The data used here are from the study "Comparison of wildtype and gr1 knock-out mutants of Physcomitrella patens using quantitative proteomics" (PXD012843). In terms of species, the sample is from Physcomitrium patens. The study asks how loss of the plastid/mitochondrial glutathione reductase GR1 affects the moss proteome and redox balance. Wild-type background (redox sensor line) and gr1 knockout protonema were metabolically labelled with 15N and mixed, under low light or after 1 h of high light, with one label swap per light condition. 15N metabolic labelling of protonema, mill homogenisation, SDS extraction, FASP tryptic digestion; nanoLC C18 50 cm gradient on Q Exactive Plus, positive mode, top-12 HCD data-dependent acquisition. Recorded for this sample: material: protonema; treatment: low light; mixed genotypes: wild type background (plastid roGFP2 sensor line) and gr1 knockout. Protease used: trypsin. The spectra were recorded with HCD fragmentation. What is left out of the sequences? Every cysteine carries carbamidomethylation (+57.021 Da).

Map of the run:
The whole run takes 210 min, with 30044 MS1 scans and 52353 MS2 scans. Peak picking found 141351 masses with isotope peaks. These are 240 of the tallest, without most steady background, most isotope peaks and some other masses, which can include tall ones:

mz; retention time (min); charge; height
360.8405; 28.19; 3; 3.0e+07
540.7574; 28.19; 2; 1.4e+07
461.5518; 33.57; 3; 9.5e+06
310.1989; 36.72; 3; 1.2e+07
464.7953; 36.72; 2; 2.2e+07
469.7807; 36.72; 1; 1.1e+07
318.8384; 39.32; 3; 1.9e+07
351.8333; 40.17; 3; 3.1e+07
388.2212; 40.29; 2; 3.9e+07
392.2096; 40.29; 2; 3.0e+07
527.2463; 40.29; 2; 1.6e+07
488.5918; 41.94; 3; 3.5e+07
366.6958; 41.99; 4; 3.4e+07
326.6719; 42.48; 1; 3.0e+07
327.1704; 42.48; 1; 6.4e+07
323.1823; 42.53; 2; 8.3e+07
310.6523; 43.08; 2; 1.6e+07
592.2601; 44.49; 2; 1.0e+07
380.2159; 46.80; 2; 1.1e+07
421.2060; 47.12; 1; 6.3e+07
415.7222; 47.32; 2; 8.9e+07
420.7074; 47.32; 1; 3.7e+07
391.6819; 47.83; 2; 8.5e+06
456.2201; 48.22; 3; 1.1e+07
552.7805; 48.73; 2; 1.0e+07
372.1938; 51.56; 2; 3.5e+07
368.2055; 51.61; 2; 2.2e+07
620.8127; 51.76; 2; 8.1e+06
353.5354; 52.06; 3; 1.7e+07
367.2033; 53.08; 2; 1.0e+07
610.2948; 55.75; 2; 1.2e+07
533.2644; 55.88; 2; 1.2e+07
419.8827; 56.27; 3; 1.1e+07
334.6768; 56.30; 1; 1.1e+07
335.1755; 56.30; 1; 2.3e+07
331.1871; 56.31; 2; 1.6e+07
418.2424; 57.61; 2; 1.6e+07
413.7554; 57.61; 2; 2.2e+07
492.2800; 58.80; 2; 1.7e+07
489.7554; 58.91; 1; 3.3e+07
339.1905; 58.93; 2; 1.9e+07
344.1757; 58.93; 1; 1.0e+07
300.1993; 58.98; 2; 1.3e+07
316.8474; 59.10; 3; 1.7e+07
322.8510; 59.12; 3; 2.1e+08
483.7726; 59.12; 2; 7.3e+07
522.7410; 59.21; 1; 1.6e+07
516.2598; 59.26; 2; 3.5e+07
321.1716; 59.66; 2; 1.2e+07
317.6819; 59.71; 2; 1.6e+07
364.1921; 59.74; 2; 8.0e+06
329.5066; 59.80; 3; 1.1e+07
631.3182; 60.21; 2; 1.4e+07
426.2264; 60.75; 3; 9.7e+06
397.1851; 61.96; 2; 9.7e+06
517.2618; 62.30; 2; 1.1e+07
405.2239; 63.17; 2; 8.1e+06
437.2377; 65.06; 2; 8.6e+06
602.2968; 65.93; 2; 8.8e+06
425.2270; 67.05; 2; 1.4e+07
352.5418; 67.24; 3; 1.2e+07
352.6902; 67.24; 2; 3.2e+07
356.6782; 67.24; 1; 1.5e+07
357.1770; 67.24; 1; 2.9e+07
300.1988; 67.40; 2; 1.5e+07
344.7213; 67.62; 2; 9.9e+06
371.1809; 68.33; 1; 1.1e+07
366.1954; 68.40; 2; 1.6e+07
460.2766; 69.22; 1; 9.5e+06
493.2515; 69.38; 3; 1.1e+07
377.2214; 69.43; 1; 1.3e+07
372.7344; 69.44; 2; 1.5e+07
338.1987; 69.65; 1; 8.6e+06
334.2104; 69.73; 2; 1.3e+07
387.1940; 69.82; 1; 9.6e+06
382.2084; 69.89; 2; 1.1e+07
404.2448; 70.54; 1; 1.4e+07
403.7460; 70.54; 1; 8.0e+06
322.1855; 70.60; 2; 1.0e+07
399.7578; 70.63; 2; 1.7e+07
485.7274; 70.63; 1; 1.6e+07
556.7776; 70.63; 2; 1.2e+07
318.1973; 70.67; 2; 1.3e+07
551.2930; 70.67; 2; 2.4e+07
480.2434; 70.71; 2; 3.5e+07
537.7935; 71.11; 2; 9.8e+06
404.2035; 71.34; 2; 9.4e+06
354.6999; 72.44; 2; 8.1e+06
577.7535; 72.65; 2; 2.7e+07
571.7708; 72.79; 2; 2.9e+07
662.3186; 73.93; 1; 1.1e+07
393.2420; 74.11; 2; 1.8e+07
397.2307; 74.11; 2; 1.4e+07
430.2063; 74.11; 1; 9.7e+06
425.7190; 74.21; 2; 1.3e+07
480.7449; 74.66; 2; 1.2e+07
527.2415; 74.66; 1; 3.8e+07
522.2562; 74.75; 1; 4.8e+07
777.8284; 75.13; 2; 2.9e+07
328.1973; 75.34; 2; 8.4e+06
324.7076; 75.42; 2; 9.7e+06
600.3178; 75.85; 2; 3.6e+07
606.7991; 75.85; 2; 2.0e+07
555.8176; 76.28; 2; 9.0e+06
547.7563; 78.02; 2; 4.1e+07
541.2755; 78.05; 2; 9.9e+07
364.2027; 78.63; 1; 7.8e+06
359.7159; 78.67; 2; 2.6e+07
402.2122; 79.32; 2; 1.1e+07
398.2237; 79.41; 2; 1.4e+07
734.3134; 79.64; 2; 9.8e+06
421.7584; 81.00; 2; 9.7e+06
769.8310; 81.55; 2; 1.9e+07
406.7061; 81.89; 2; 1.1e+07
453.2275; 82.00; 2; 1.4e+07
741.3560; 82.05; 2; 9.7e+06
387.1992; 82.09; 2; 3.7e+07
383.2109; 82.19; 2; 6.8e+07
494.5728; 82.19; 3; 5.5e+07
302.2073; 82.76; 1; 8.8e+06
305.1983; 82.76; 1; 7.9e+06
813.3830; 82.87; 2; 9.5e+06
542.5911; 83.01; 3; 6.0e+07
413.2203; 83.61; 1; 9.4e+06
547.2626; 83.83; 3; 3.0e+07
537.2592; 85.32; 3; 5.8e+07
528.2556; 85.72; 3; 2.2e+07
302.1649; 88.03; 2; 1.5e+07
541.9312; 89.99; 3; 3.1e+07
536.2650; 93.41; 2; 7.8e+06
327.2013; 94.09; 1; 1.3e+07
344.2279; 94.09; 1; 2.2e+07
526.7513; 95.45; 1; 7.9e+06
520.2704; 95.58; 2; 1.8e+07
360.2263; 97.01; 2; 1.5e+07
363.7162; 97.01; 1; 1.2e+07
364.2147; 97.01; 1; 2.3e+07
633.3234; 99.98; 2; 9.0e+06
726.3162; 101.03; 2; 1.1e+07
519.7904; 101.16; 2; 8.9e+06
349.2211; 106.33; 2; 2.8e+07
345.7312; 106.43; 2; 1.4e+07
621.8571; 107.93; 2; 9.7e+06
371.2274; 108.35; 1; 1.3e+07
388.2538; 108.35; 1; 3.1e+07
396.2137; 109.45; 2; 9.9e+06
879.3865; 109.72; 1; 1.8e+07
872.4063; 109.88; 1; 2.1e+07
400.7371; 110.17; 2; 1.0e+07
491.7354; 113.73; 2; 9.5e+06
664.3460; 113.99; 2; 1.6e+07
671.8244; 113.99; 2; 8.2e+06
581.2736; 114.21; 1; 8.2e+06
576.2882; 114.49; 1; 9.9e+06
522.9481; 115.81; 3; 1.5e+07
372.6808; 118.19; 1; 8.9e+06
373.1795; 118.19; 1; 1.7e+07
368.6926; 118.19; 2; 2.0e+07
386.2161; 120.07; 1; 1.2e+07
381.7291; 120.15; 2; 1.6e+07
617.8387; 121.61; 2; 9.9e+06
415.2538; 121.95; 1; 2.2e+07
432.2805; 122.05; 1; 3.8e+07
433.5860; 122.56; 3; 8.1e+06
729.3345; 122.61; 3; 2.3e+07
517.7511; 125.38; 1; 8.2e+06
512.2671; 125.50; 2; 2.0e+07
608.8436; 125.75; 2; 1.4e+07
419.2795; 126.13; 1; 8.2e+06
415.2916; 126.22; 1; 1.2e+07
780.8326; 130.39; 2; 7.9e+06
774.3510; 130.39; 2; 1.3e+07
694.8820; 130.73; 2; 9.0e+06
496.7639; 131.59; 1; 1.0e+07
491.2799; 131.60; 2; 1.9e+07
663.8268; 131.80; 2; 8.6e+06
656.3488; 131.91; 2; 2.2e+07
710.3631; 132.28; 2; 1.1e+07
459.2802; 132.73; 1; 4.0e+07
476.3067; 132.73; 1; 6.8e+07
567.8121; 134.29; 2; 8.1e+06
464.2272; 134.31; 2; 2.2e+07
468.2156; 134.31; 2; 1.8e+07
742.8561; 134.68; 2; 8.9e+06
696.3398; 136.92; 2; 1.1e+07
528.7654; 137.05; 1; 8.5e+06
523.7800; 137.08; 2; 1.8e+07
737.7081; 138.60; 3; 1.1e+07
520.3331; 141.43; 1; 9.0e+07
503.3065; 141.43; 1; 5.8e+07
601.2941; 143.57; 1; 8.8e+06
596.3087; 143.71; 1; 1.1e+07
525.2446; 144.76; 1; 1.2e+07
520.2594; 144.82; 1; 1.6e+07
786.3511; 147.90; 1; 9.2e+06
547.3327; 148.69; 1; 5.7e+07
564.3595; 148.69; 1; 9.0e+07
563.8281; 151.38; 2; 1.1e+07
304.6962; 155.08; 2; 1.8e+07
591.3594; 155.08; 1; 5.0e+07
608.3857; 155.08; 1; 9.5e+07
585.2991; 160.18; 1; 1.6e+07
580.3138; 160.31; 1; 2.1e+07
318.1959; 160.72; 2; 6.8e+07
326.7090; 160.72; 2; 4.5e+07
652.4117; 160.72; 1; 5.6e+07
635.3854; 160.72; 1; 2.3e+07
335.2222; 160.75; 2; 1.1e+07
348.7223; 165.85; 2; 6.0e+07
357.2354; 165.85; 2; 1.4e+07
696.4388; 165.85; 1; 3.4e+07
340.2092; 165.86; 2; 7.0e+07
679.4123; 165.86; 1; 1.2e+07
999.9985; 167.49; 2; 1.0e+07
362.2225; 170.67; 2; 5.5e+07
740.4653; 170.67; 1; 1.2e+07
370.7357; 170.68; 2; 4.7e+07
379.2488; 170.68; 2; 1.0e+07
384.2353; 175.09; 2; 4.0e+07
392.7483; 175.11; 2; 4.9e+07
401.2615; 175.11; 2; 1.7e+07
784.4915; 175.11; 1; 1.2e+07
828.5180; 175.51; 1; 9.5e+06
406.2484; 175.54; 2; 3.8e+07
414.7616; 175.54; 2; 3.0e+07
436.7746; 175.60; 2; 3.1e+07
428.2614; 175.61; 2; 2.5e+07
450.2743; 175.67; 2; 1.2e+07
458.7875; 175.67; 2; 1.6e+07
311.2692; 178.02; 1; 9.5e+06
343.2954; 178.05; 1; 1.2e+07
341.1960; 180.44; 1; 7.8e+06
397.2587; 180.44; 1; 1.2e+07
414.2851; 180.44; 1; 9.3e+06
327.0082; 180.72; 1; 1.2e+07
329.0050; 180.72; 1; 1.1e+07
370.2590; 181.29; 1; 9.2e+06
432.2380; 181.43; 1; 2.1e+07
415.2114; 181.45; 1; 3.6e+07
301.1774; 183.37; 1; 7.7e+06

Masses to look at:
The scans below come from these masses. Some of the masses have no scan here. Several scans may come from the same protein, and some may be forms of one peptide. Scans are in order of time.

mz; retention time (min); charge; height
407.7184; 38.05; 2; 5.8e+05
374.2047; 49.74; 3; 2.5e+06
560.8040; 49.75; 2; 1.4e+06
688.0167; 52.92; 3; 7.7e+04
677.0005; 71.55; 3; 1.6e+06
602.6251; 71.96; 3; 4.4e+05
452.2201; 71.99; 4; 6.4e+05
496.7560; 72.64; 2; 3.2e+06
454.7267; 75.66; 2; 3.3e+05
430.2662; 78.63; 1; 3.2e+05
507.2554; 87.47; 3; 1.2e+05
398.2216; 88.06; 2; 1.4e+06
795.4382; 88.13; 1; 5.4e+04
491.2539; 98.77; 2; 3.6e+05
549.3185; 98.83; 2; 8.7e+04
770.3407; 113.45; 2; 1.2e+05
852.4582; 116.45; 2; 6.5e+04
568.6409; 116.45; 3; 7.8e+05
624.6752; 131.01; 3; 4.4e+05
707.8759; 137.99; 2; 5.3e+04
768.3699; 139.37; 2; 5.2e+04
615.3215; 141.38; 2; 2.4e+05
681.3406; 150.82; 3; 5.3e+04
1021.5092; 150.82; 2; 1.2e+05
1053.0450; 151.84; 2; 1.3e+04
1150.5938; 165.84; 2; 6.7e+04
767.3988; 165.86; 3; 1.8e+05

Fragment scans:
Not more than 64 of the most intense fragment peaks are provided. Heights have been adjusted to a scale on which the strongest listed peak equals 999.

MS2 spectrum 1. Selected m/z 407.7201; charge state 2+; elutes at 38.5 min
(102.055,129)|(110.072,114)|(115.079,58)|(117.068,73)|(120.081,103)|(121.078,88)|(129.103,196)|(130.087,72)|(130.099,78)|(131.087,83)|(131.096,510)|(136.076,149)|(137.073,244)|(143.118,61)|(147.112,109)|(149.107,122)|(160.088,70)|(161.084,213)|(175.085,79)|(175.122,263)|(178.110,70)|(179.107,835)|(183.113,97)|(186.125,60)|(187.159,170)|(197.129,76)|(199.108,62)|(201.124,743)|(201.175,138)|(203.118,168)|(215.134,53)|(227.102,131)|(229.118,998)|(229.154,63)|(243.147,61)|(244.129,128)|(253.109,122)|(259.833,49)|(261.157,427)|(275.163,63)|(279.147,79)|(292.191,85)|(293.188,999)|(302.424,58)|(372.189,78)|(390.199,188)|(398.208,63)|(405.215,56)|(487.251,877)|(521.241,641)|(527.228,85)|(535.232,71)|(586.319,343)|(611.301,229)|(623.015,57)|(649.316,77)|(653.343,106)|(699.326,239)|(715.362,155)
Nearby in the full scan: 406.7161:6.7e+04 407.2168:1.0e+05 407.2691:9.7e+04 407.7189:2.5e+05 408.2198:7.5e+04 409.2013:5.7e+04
Sequence: VEVPENK (99%)
From: Plastid ribosomal protein L19 (LOC112276428, A0A2K1IGI8)
Fragment ions:
y(1)+ 147.11
y(2)+ 261.16
y(3)+ 390.20
y(4)+ 487.25
y(4)++ 244.13
y(5)+ 586.32
y(6)+ 715.36
b(2)+ 229.12
y(1)-H2O+ 129.10
y(1)-NH3+ 130.09
y(2)-H2O+ 243.15
y(3)-H2O+ 372.19
a(2)+ 201.12
imm(E) 102.06

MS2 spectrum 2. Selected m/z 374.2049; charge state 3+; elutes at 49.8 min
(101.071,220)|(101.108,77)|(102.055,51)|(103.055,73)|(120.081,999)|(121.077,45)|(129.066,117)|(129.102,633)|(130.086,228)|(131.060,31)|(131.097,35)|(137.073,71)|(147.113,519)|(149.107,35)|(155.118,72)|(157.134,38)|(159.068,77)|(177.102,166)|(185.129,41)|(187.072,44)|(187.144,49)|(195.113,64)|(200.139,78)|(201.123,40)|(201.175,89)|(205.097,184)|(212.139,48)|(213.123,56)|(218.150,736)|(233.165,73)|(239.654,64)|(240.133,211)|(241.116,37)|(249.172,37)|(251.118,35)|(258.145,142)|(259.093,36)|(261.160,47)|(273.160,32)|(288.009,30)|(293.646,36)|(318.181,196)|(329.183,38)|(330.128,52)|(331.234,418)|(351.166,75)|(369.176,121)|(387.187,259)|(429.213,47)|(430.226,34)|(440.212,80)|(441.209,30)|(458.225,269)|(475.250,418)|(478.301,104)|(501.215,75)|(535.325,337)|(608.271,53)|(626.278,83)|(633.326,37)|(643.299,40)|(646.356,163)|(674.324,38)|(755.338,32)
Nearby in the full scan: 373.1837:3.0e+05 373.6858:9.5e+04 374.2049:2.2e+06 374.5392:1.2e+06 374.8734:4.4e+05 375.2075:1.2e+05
Sequence: KEEAQGFLAK (99%)
From: Sugar phosphate transporter domain-containing protein (LOC112289645, A0A7I4F1A0)
Fragment ions:
y(1)+ 147.11
y(2)+ 218.15
y(3)+ 331.23
y(4)+ 478.30
y(4)++ 239.65
y(5)+ 535.33
b(2)+ 258.15
b(3)+ 387.19
b(4)+ 458.23
b(5)++ 293.65
b(6)+ 643.30
y(1)-H2O+ 129.10
y(1)-NH3+ 130.09
y(2)-H2O+ 200.14
y(2)-NH3+ 201.12
y(6)-NH3+ 646.36
b(2)-H2O+ 240.13
b(2)-NH3+ 241.12
b(3)-H2O+ 369.18
b(4)-H2O+ 440.21
b(6)-NH3+ 626.28
a(1)+ 101.11
a(4)+ 430.23
int(LA-CO) 157.13
int(GF-CO) 177.10
int(LA) 185.13
int(GF) 205.10
int(FL-CO) 233.17
int(EE) 259.09
int(FL) 261.16
int(GFL) 318.18
int(EEA) 330.13
imm(Q) 101.07
imm(E) 102.06
imm(F) 120.08

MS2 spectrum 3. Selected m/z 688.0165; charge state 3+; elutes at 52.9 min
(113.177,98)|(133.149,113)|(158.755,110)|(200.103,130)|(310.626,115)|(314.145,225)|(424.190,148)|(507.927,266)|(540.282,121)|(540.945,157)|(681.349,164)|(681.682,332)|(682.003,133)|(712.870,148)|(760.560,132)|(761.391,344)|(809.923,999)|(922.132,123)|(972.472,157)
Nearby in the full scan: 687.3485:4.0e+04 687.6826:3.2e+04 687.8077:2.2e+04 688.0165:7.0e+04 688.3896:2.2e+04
Sequence: QANQPPPASGSGAATEARPPR picked at isotope +2 (90%)
From: Uncharacterized protein (LOC112278411, A9S7P3)
Fragment ions:
y(15)++ 712.87
y(16)++ 761.39
y(17)++ 809.92
b(2)+ 200.10
b(3)+ 314.15
b(4)-H2O+ 424.19
prec-H2O+++ 681.35
prec-NH3+++ 681.68

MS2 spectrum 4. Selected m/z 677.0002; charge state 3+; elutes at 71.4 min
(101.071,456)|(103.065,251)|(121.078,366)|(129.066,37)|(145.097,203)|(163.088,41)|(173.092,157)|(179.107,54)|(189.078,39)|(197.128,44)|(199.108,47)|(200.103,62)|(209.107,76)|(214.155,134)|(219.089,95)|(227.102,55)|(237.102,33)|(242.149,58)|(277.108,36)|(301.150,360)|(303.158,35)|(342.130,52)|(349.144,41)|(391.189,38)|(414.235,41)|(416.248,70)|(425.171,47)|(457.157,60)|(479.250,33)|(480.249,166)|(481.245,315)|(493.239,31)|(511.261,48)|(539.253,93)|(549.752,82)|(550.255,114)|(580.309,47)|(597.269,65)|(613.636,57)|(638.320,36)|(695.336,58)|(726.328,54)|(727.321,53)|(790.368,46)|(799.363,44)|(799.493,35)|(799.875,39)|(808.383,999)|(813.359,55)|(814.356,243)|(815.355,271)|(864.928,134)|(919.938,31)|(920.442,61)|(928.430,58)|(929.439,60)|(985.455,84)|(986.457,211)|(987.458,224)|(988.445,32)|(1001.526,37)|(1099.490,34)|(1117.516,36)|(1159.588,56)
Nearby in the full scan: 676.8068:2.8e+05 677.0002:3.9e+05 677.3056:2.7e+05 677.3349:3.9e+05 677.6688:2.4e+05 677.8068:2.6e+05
Sequence: TAQLPEDDGTSDVQRPATK (90%)
From: Phosphoglycerate kinase (LOC112290663, A0A7I4AIP7)
Fragment ions:
y(4)+ 416.25
y(7)+ 799.49
y(9)+ 1001.53
y(11)+ 1159.59
y(11)++ 580.31
y(13)++ 695.34
y(15)++ 808.38
y(16)++ 864.93
b(2)+ 173.09
b(3)+ 301.15
b(4)+ 414.24
y(15)-H2O++ 799.36
y(15)-NH3++ 799.88
y(17)-H2O++ 919.94
y(17)-NH3++ 920.44
a(2)+ 145.10
int(PED) 342.13
int(PEDD) 457.16
imm(Q) 101.07

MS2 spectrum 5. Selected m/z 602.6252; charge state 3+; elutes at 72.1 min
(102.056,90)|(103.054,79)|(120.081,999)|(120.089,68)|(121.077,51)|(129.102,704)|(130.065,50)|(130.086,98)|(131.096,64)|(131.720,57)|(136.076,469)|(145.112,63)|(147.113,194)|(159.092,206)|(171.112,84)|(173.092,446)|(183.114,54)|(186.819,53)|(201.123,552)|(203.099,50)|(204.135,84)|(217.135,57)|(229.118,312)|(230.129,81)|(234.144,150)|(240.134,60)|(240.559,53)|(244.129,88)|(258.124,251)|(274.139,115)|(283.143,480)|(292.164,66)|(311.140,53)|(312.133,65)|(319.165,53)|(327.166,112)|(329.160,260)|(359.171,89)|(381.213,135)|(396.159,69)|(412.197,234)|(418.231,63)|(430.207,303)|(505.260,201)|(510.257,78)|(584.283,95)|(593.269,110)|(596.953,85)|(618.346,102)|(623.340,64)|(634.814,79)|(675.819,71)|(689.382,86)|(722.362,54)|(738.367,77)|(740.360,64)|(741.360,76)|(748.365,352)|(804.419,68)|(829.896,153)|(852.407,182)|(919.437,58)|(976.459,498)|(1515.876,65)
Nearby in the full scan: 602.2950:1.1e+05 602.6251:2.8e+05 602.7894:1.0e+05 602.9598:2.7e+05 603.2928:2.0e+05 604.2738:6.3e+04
Sequence: FYKEEEKNDIEFSK (99%)
From: Phosphoglycerate kinase (LOC112290663, A0A7I4AIP7)
Fragment ions:
y(1)+ 147.11
y(2)+ 234.14
y(3)+ 381.21
y(4)+ 510.26
y(5)+ 623.34
y(6)+ 738.37
y(7)+ 852.41
y(12)++ 748.37
y(13)++ 829.90
b(2)+ 311.14
y(1)-H2O+ 129.10
y(1)-NH3+ 130.09
a(2)+ 283.14
prec-NH3+++ 596.95
imm(E) 102.06
imm(F) 120.08
imm(Y) 136.08

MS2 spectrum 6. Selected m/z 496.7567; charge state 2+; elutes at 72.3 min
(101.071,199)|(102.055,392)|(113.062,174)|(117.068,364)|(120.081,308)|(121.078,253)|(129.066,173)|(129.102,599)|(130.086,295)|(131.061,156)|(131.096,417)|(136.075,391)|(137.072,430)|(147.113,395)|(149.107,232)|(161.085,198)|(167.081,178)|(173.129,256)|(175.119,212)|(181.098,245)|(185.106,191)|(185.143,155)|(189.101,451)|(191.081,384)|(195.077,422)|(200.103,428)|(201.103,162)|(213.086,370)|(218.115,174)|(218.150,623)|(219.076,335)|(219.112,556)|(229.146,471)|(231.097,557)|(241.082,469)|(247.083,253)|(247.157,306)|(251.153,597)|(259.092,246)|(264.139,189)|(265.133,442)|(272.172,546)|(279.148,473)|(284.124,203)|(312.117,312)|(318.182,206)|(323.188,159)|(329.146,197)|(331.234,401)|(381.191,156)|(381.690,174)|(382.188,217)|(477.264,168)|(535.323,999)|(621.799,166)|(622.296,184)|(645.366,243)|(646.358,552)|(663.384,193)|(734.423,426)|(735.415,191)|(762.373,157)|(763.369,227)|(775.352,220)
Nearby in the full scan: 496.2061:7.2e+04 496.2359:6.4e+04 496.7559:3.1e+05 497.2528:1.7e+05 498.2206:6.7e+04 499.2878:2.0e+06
Relative to scan 2, this peptide measures about 128.09 Da lighter. Recurring here: that scan's y(1)+, y(2)+, y(3)+ and y(5)+. Shifted by that mass: scan 2's b(3)+ to 259.09 (b(2)+ here).
Sequence: EEAQGFLAK (99%)
From: Sugar phosphate transporter domain-containing protein (LOC112289645, A0A7I4F1A0)
Fragment ions:
y(1)+ 147.11
y(2)+ 218.15
y(3)+ 331.23
y(5)+ 535.32
y(6)+ 663.38
y(7)+ 734.42
b(2)+ 259.09
y(1)-H2O+ 129.10
y(1)-NH3+ 130.09
y(6)-NH3+ 646.36
b(2)-H2O+ 241.08
b(3)-H2O+ 312.12
a(1)+ 102.06
a(2)+ 231.10
int(GFL) 318.18
int(EAQ) 329.15
imm(Q) 101.07
imm(F) 120.08

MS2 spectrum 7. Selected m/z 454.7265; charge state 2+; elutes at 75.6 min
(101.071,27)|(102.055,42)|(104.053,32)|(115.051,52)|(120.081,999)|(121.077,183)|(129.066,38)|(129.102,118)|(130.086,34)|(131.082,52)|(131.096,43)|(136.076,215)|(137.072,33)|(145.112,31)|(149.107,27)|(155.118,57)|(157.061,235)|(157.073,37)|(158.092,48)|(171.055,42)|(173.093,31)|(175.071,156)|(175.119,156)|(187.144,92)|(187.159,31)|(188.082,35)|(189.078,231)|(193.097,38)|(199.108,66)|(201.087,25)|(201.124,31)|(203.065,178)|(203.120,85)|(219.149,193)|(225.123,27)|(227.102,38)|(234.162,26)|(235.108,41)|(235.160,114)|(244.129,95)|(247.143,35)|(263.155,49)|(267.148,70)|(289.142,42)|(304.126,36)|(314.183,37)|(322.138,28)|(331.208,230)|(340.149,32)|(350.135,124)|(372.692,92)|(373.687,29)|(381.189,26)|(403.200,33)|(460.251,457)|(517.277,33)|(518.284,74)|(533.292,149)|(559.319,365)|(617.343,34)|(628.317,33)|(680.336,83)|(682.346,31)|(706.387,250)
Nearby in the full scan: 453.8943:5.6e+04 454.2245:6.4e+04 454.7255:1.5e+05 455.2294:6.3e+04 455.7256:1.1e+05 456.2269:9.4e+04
Sequence: SDFVEGVR (99%)
From: 3-hydroxyisobutyryl-CoA hydrolase (LOC112291583, A9SE82)
Fragment ions:
y(1)+ 175.12
y(3)+ 331.21
y(4)+ 460.25
y(5)+ 559.32
y(6)+ 706.39
b(2)+ 203.07
b(3)+ 350.14
y(1)-NH3+ 158.09
y(3)-NH3+ 314.18
a(2)+ 175.07
a(3)+ 322.14
int(FV-CO) 219.15
int(FV) 247.14
imm(E) 102.06
imm(F) 120.08

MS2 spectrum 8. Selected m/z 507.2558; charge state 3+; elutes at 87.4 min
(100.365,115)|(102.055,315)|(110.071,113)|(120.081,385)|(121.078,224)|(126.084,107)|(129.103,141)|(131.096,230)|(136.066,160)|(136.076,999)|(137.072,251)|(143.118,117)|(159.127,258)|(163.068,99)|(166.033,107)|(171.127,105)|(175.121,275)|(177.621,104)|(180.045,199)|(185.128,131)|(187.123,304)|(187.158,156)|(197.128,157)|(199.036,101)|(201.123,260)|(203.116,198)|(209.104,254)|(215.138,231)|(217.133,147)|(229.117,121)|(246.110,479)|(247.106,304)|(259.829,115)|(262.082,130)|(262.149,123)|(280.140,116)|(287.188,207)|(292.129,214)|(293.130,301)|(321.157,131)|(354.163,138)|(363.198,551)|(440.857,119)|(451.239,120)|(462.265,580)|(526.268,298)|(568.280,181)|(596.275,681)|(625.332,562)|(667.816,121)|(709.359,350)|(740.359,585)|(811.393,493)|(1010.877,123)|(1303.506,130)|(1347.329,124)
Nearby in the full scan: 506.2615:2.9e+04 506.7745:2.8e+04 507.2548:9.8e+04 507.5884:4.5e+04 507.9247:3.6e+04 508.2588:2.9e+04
Sequence: AHASTAGIADYVTSR (99%)
From: Phosphoglycerate kinase (LOC112290663, A0A7I4AIP7)
Fragment ions:
y(1)+ 175.12
y(2)+ 262.15
y(3)+ 363.20
y(4)+ 462.27
y(5)+ 625.33
y(6)+ 740.36
y(7)+ 811.39
b(2)+ 209.10
b(3)+ 280.14
b(7)+ 596.28
b(8)+ 709.36
y(11)-H2O++ 568.28
int(IA) 185.13
int(VT) 201.12
imm(H) 110.07
imm(Y) 136.08

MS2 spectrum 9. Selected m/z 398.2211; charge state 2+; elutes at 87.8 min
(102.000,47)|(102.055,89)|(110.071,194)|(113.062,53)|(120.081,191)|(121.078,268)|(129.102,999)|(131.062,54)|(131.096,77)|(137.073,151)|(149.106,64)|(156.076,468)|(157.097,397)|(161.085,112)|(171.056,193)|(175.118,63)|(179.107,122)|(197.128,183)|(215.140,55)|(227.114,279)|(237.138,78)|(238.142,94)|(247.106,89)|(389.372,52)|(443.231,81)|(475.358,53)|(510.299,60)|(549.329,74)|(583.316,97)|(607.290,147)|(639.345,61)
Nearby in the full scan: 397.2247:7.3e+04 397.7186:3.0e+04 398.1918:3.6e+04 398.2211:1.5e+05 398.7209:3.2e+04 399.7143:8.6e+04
Sequence: GVEIGLAH (98%)
From: Photosystem I reaction center subunit XI, chloroplastic (LOC112282532, A0A2K1KIF2)
Fragment ions:
y(1)+ 156.08
y(2)+ 227.11
y(5)+ 510.30
y(6)+ 639.35
b(2)+ 157.10
a(2)+ 129.10
imm(E) 102.06
imm(H) 110.07

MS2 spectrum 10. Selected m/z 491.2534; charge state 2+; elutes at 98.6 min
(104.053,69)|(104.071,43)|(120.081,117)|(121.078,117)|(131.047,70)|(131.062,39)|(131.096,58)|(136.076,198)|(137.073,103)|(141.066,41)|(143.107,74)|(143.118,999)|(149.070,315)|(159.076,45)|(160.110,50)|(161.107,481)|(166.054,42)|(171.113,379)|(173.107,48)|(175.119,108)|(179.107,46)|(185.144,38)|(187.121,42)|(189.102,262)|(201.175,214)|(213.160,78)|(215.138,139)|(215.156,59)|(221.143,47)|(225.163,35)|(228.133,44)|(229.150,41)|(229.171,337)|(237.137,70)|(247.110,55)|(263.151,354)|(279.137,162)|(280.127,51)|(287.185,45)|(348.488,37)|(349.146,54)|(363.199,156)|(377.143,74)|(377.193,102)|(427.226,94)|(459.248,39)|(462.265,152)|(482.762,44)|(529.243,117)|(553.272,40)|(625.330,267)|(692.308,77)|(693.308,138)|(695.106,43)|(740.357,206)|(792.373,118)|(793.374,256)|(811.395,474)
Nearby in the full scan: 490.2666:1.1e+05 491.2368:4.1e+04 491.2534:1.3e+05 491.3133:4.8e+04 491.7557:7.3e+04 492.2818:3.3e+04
Against scan 8, this peptide measures about 538.25 Da lighter. The peaks in common include that scan's y(1)+, y(3)+, y(4)+, y(5)+, y(6)+ and y(7)+.
Sequence: GIADYVTSR (99%)
From: Phosphoglycerate kinase (LOC112290663, A0A7I4AIP7)
Fragment ions:
y(1)+ 175.12
y(3)+ 363.20
y(4)+ 462.27
y(5)+ 625.33
y(6)+ 740.36
y(7)+ 811.40
b(2)+ 171.11
a(2)+ 143.12
imm(Y) 136.08

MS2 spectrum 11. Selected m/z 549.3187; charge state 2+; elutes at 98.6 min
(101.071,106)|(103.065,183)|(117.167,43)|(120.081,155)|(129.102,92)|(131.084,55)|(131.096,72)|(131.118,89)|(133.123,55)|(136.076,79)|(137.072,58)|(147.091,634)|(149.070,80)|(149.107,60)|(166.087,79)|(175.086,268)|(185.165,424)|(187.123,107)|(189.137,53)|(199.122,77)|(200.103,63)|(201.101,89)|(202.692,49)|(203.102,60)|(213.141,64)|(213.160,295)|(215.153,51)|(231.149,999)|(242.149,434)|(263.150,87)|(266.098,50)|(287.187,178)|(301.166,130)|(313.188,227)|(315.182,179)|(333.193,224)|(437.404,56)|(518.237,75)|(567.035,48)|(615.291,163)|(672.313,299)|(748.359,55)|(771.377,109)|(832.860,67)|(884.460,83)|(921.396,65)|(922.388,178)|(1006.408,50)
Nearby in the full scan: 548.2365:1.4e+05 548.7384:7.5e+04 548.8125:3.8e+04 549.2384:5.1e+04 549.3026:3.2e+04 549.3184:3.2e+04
Sequence: VILVGPPGCGK picked at isotope +1 (99%)
From: adenylate kinase (LOC112275717, A9RQJ3)
Fragment ions:
y(5)+ 518.24
y(6)+ 615.29
y(7)+ 672.31
y(8)+ 771.38
y(9)+ 884.46
b(2)+ 213.16
y(1)-H2O+ 129.10
a(2)+ 185.17

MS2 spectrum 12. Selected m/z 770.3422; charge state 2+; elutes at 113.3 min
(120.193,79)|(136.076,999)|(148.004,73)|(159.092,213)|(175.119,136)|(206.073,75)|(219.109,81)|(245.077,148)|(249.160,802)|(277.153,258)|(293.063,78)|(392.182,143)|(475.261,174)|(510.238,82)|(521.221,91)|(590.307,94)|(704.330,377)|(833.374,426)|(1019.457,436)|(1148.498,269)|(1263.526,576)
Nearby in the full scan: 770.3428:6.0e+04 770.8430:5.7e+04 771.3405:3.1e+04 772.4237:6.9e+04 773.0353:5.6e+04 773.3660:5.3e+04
Sequence: YLDEWENDSNVR (99%)
From: 3-hydroxyisobutyryl-CoA hydrolase (LOC112291583, A9SE82)
Fragment ions:
y(1)+ 175.12
y(4)+ 475.26
y(6)+ 704.33
y(7)+ 833.37
y(8)+ 1019.46
y(8)++ 510.24
y(9)+ 1148.50
y(10)+ 1263.53
b(2)+ 277.15
b(3)+ 392.18
b(4)+ 521.22
a(2)+ 249.16
int(DE) 245.08
imm(Y) 136.08
imm(W) 159.09

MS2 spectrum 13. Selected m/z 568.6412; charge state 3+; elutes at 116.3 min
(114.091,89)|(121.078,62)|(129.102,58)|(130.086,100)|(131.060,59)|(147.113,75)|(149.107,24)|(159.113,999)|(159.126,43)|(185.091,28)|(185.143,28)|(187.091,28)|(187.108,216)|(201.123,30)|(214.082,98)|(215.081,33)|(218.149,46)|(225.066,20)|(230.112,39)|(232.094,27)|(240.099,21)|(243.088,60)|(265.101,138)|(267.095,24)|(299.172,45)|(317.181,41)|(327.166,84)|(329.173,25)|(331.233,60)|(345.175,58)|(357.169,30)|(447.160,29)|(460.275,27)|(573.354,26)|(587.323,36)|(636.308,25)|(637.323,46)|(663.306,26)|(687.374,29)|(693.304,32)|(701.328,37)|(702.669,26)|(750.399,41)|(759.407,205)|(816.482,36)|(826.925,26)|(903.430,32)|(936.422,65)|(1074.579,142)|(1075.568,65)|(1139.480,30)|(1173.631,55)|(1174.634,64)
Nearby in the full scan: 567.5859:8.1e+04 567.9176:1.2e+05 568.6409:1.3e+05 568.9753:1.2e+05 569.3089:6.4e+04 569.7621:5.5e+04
Sequence: SVGSSLVEEDKIELAK (99%)
From: Phosphoglycerate kinase (LOC112290663, A0A7I4AIP7)
Fragment ions:
y(1)+ 147.11
y(2)+ 218.15
y(3)+ 331.23
y(4)+ 460.28
y(5)+ 573.35
y(7)+ 816.48
y(9)+ 1074.58
y(10)+ 1173.63
y(10)++ 587.32
y(12)++ 687.37
y(14)++ 759.41
b(2)+ 187.11
y(1)-H2O+ 129.10
y(1)-NH3+ 130.09
y(2)-NH3+ 201.12
y(14)-H2O++ 750.40
a(2)+ 159.11
int(GSS-H2O) 214.08
int(GSS) 232.09
int(GSSL) 345.18
y(10)+ iso1 1174.63

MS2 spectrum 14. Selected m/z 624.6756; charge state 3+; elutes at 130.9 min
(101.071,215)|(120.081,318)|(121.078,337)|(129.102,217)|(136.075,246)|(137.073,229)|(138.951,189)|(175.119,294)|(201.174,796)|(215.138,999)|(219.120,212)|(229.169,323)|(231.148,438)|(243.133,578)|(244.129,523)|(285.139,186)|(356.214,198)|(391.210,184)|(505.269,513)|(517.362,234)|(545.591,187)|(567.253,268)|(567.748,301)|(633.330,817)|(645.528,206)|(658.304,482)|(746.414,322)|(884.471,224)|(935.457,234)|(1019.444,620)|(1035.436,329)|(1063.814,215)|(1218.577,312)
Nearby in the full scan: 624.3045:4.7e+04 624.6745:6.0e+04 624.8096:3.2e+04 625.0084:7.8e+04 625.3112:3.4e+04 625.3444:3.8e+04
Sequence: ELLIGKDDELLQTQTR (99%)
From: NAD(P)-binding domain-containing protein (LOC112291703, A0A7I3ZT80)
Fragment ions:
y(1)+ 175.12
y(4)+ 505.27
y(5)+ 633.33
y(6)+ 746.41
y(10)+ 1218.58
b(2)+ 243.13
b(3)+ 356.21
b(8)+ 884.47
a(2)+ 215.14
imm(Q) 101.07

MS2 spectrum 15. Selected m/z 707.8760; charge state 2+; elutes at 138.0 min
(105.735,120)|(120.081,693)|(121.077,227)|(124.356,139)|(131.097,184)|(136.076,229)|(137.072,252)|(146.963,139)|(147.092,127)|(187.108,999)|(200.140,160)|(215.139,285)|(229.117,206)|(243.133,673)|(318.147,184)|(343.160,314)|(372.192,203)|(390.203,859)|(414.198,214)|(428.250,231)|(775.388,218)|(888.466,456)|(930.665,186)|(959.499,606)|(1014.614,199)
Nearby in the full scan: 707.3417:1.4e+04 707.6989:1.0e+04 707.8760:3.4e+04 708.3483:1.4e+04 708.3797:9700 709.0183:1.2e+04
Sequence: IDNLALEAEGELK (90%)
From: Inositol-pentakisphosphate 2-kinase (LOC112287501, A0A2K1LB59)
Fragment ions:
y(7)+ 775.39
y(8)+ 888.47
y(9)+ 959.50
b(2)+ 229.12
b(3)+ 343.16
y(4)-H2O+ 428.25
int(DNLA) 414.20

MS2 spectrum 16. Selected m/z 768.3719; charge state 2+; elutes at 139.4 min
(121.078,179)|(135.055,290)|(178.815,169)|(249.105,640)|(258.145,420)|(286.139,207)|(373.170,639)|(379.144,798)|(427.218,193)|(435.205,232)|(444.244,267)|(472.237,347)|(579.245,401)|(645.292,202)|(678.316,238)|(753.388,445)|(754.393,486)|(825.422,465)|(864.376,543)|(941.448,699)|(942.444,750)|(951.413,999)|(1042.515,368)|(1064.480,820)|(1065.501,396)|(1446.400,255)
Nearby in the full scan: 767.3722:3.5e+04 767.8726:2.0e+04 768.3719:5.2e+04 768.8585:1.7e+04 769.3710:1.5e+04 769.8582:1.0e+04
Sequence: SGIDVISGEVGDMEK (90%)
From: CCT-beta (LOC112283349, A9TSP4)
Fragment ions:
y(5)+ 579.25
y(6)+ 678.32
y(8)+ 864.38
y(9)+ 951.41
y(10)+ 1064.48
b(3)+ 258.15
b(4)+ 373.17
b(5)+ 472.24
a(5)+ 444.24
int(GID) 286.14

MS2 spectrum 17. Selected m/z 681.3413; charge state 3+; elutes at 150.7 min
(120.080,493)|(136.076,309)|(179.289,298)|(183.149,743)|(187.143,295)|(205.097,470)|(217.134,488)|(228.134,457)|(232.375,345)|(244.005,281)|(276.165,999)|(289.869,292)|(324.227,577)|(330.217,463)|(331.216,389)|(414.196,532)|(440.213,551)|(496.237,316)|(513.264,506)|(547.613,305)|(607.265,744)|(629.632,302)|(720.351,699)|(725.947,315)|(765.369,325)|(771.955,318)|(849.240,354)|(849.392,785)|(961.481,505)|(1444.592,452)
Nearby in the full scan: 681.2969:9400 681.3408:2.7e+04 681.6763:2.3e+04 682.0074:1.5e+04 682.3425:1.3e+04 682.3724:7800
Sequence: ADLNVPLNDQLEITDDTR (90%)
From: Phosphoglycerate kinase (LOC112290663, A0A7I4AIP7)
Fragment ions:
y(2)+ 276.17
y(5)+ 607.27
y(6)+ 720.35
y(7)+ 849.39
y(13)++ 765.37
b(4)+ 414.20
b(5)+ 513.26
b(5)-NH3+ 496.24
int(PLND) 440.21

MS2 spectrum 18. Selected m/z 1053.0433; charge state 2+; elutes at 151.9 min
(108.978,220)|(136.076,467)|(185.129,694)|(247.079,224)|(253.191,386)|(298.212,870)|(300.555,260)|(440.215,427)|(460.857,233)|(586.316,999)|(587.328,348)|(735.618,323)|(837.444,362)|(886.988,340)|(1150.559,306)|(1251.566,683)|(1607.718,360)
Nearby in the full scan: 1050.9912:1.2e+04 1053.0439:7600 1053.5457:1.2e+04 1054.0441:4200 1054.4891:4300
Sequence: LALVTGGEITSTFNDPENVK (90%)
From: CCT-beta (LOC112283349, A9TSP4)
Fragment ions:
y(5)+ 586.32
y(10)+ 1150.56
y(11)+ 1251.57
b(2)+ 185.13
b(3)+ 298.21
int(PENV) 440.22

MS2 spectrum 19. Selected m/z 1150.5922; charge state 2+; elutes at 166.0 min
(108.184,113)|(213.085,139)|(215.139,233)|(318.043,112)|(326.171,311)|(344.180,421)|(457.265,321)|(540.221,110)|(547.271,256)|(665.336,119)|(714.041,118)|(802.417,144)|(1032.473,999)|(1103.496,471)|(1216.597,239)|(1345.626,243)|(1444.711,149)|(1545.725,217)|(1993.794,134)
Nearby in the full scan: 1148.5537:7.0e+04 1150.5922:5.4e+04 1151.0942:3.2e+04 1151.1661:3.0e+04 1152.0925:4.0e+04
Sequence: LTELLGQTVELAPDCIGDEVK (99%)
From: Phosphoglycerate kinase (LOC112290663, A0A7I4AIP7)
Fragment ions:
y(5)+ 547.27
y(9)+ 1032.47
y(10)+ 1103.50
y(11)+ 1216.60
y(12)+ 1345.63
y(13)+ 1444.71
y(14)+ 1545.73
b(2)+ 215.14
b(3)+ 344.18
b(4)+ 457.27
b(3)-H2O+ 326.17
int(PD) 213.09

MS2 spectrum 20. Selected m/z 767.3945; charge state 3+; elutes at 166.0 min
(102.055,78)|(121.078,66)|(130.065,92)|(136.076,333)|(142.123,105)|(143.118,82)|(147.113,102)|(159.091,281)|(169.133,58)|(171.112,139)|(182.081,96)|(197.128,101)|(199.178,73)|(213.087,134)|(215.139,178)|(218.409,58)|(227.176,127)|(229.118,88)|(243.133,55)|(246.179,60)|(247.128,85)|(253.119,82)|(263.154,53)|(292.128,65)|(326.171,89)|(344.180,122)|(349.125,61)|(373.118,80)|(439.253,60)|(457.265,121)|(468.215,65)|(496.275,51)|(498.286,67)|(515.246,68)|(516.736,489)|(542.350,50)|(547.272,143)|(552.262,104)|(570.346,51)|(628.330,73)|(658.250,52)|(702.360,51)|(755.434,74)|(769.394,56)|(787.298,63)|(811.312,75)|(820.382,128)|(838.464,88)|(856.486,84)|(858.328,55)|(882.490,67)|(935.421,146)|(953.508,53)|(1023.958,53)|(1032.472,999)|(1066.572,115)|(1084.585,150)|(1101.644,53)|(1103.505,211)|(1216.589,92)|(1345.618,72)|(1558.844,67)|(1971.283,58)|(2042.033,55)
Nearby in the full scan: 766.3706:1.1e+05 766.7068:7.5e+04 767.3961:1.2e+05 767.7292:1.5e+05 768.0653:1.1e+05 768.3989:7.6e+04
Same neutral mass as scan 19, at another charge and at about the same time. The peaks in common include scan 19's b(2)+, b(3)+, b(4)+, y(5)+, y(9)+, y(10)+, y(11)+ and y(12)+.
Sequence: LTELLGQTVELAPDCIGDEVK (99%)
From: Phosphoglycerate kinase (LOC112290663, A0A7I4AIP7)
Fragment ions:
y(1)+ 147.11
y(2)+ 246.18
y(5)+ 547.27
y(7)+ 820.38
y(8)+ 935.42
y(8)++ 468.22
y(9)+ 1032.47
y(9)++ 516.74
y(10)+ 1103.51
y(10)++ 552.26
y(11)+ 1216.59
y(12)+ 1345.62
b(2)+ 215.14
b(3)+ 344.18
b(4)+ 457.27
b(5)+ 570.35
b(7)+ 755.43
b(8)+ 856.49
b(10)+ 1084.59
b(2)-H2O+ 197.13
b(3)-H2O+ 326.17
b(4)-H2O+ 439.25
b(8)-H2O+ 838.46
b(10)-H2O+ 1066.57
int(LG-CO) 143.12
int(LG) 171.11
int(LL-CO) 199.18
int(PD) 213.09
int(LL) 227.18
int(VE) 229.12
int(EL) 243.13
int(PDC) 373.12
int(PDCIGD) 658.25
imm(E) 102.06

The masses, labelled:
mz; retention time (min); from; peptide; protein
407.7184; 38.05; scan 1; VEVPENK; Plastid ribosomal protein L19 (A0A2K1IGI8)
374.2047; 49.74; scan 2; KEEAQGFLAK; Sugar phosphate transporter domain-containing protein (A0A7I4F1A0)
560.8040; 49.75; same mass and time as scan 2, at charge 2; KEEAQGFLAK; Sugar phosphate transporter domain-containing protein (A0A7I4F1A0)
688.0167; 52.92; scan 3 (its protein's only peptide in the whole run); QANQPPPASGSGAATEARPPR picked at isotope +2; Uncharacterized protein (A9S7P3) (rests on one peptide)
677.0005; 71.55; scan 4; TAQLPEDDGTSDVQRPATK; Phosphoglycerate kinase (A0A7I4AIP7)
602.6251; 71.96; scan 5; FYKEEEKNDIEFSK; Phosphoglycerate kinase (A0A7I4AIP7)
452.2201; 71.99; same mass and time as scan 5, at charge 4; FYKEEEKNDIEFSK; Phosphoglycerate kinase (A0A7I4AIP7)
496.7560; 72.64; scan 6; EEAQGFLAK; Sugar phosphate transporter domain-containing protein (A0A7I4F1A0)
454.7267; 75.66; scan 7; SDFVEGVR; 3-hydroxyisobutyryl-CoA hydrolase (A9SE82)
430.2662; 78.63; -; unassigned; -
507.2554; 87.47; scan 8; AHASTAGIADYVTSR; Phosphoglycerate kinase (A0A7I4AIP7)
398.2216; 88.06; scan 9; GVEIGLAH; Photosystem I reaction center subunit XI, chloroplastic (A0A2K1KIF2)
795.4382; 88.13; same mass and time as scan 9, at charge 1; GVEIGLAH; Photosystem I reaction center subunit XI, chloroplastic (A0A2K1KIF2)
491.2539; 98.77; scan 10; GIADYVTSR; Phosphoglycerate kinase (A0A7I4AIP7)
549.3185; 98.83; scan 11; VILVGPPGCGK picked at isotope +1; adenylate kinase (A9RQJ3)
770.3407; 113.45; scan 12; YLDEWENDSNVR; 3-hydroxyisobutyryl-CoA hydrolase (A9SE82)
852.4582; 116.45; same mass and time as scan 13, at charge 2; SVGSSLVEEDKIELAK; Phosphoglycerate kinase (A0A7I4AIP7)
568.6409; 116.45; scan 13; SVGSSLVEEDKIELAK; Phosphoglycerate kinase (A0A7I4AIP7)
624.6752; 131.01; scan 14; ELLIGKDDELLQTQTR; NAD(P)-binding domain-containing protein (A0A7I3ZT80)
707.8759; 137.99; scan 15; IDNLALEAEGELK; Inositol-pentakisphosphate 2-kinase (A0A2K1LB59)
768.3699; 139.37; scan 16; SGIDVISGEVGDMEK; CCT-beta (A9TSP4)
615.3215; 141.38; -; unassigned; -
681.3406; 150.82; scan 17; ADLNVPLNDQLEITDDTR; Phosphoglycerate kinase (A0A7I4AIP7)
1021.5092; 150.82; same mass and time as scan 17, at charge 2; ADLNVPLNDQLEITDDTR; Phosphoglycerate kinase (A0A7I4AIP7)
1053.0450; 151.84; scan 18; LALVTGGEITSTFNDPENVK; CCT-beta (A9TSP4)
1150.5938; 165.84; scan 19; LTELLGQTVELAPDCIGDEVK; Phosphoglycerate kinase (A0A7I4AIP7)
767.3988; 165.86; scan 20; LTELLGQTVELAPDCIGDEVK; Phosphoglycerate kinase (A0A7I4AIP7)

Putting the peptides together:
- Scans 2 and 6: 2 peptides of Sugar phosphate transporter domain-containing protein (LOC112289645, A0A7I4F1A0). These scans cover residues 232-241 of its 549 residues.
- Scans 4, 5, 8, 10, 13, 17, 19 and 20: 7 peptides of Phosphoglycerate kinase (LOC112290663, A0A7I4AIP7). These scans cover residues 172-190, 215-232, 276-296, 315-328, 348-362 and 429-444 of its 597 residues.
- Scans 7 and 12: 2 peptides of 3-hydroxyisobutyryl-CoA hydrolase (LOC112291583, A9SE82). These scans cover residues 43-54 and 338-345 of its 391 residues.
- Scans 16 and 18: 2 peptides of CCT-beta (LOC112283349, A9TSP4). These scans cover residues 319-338 and 472-486 of its 528 residues.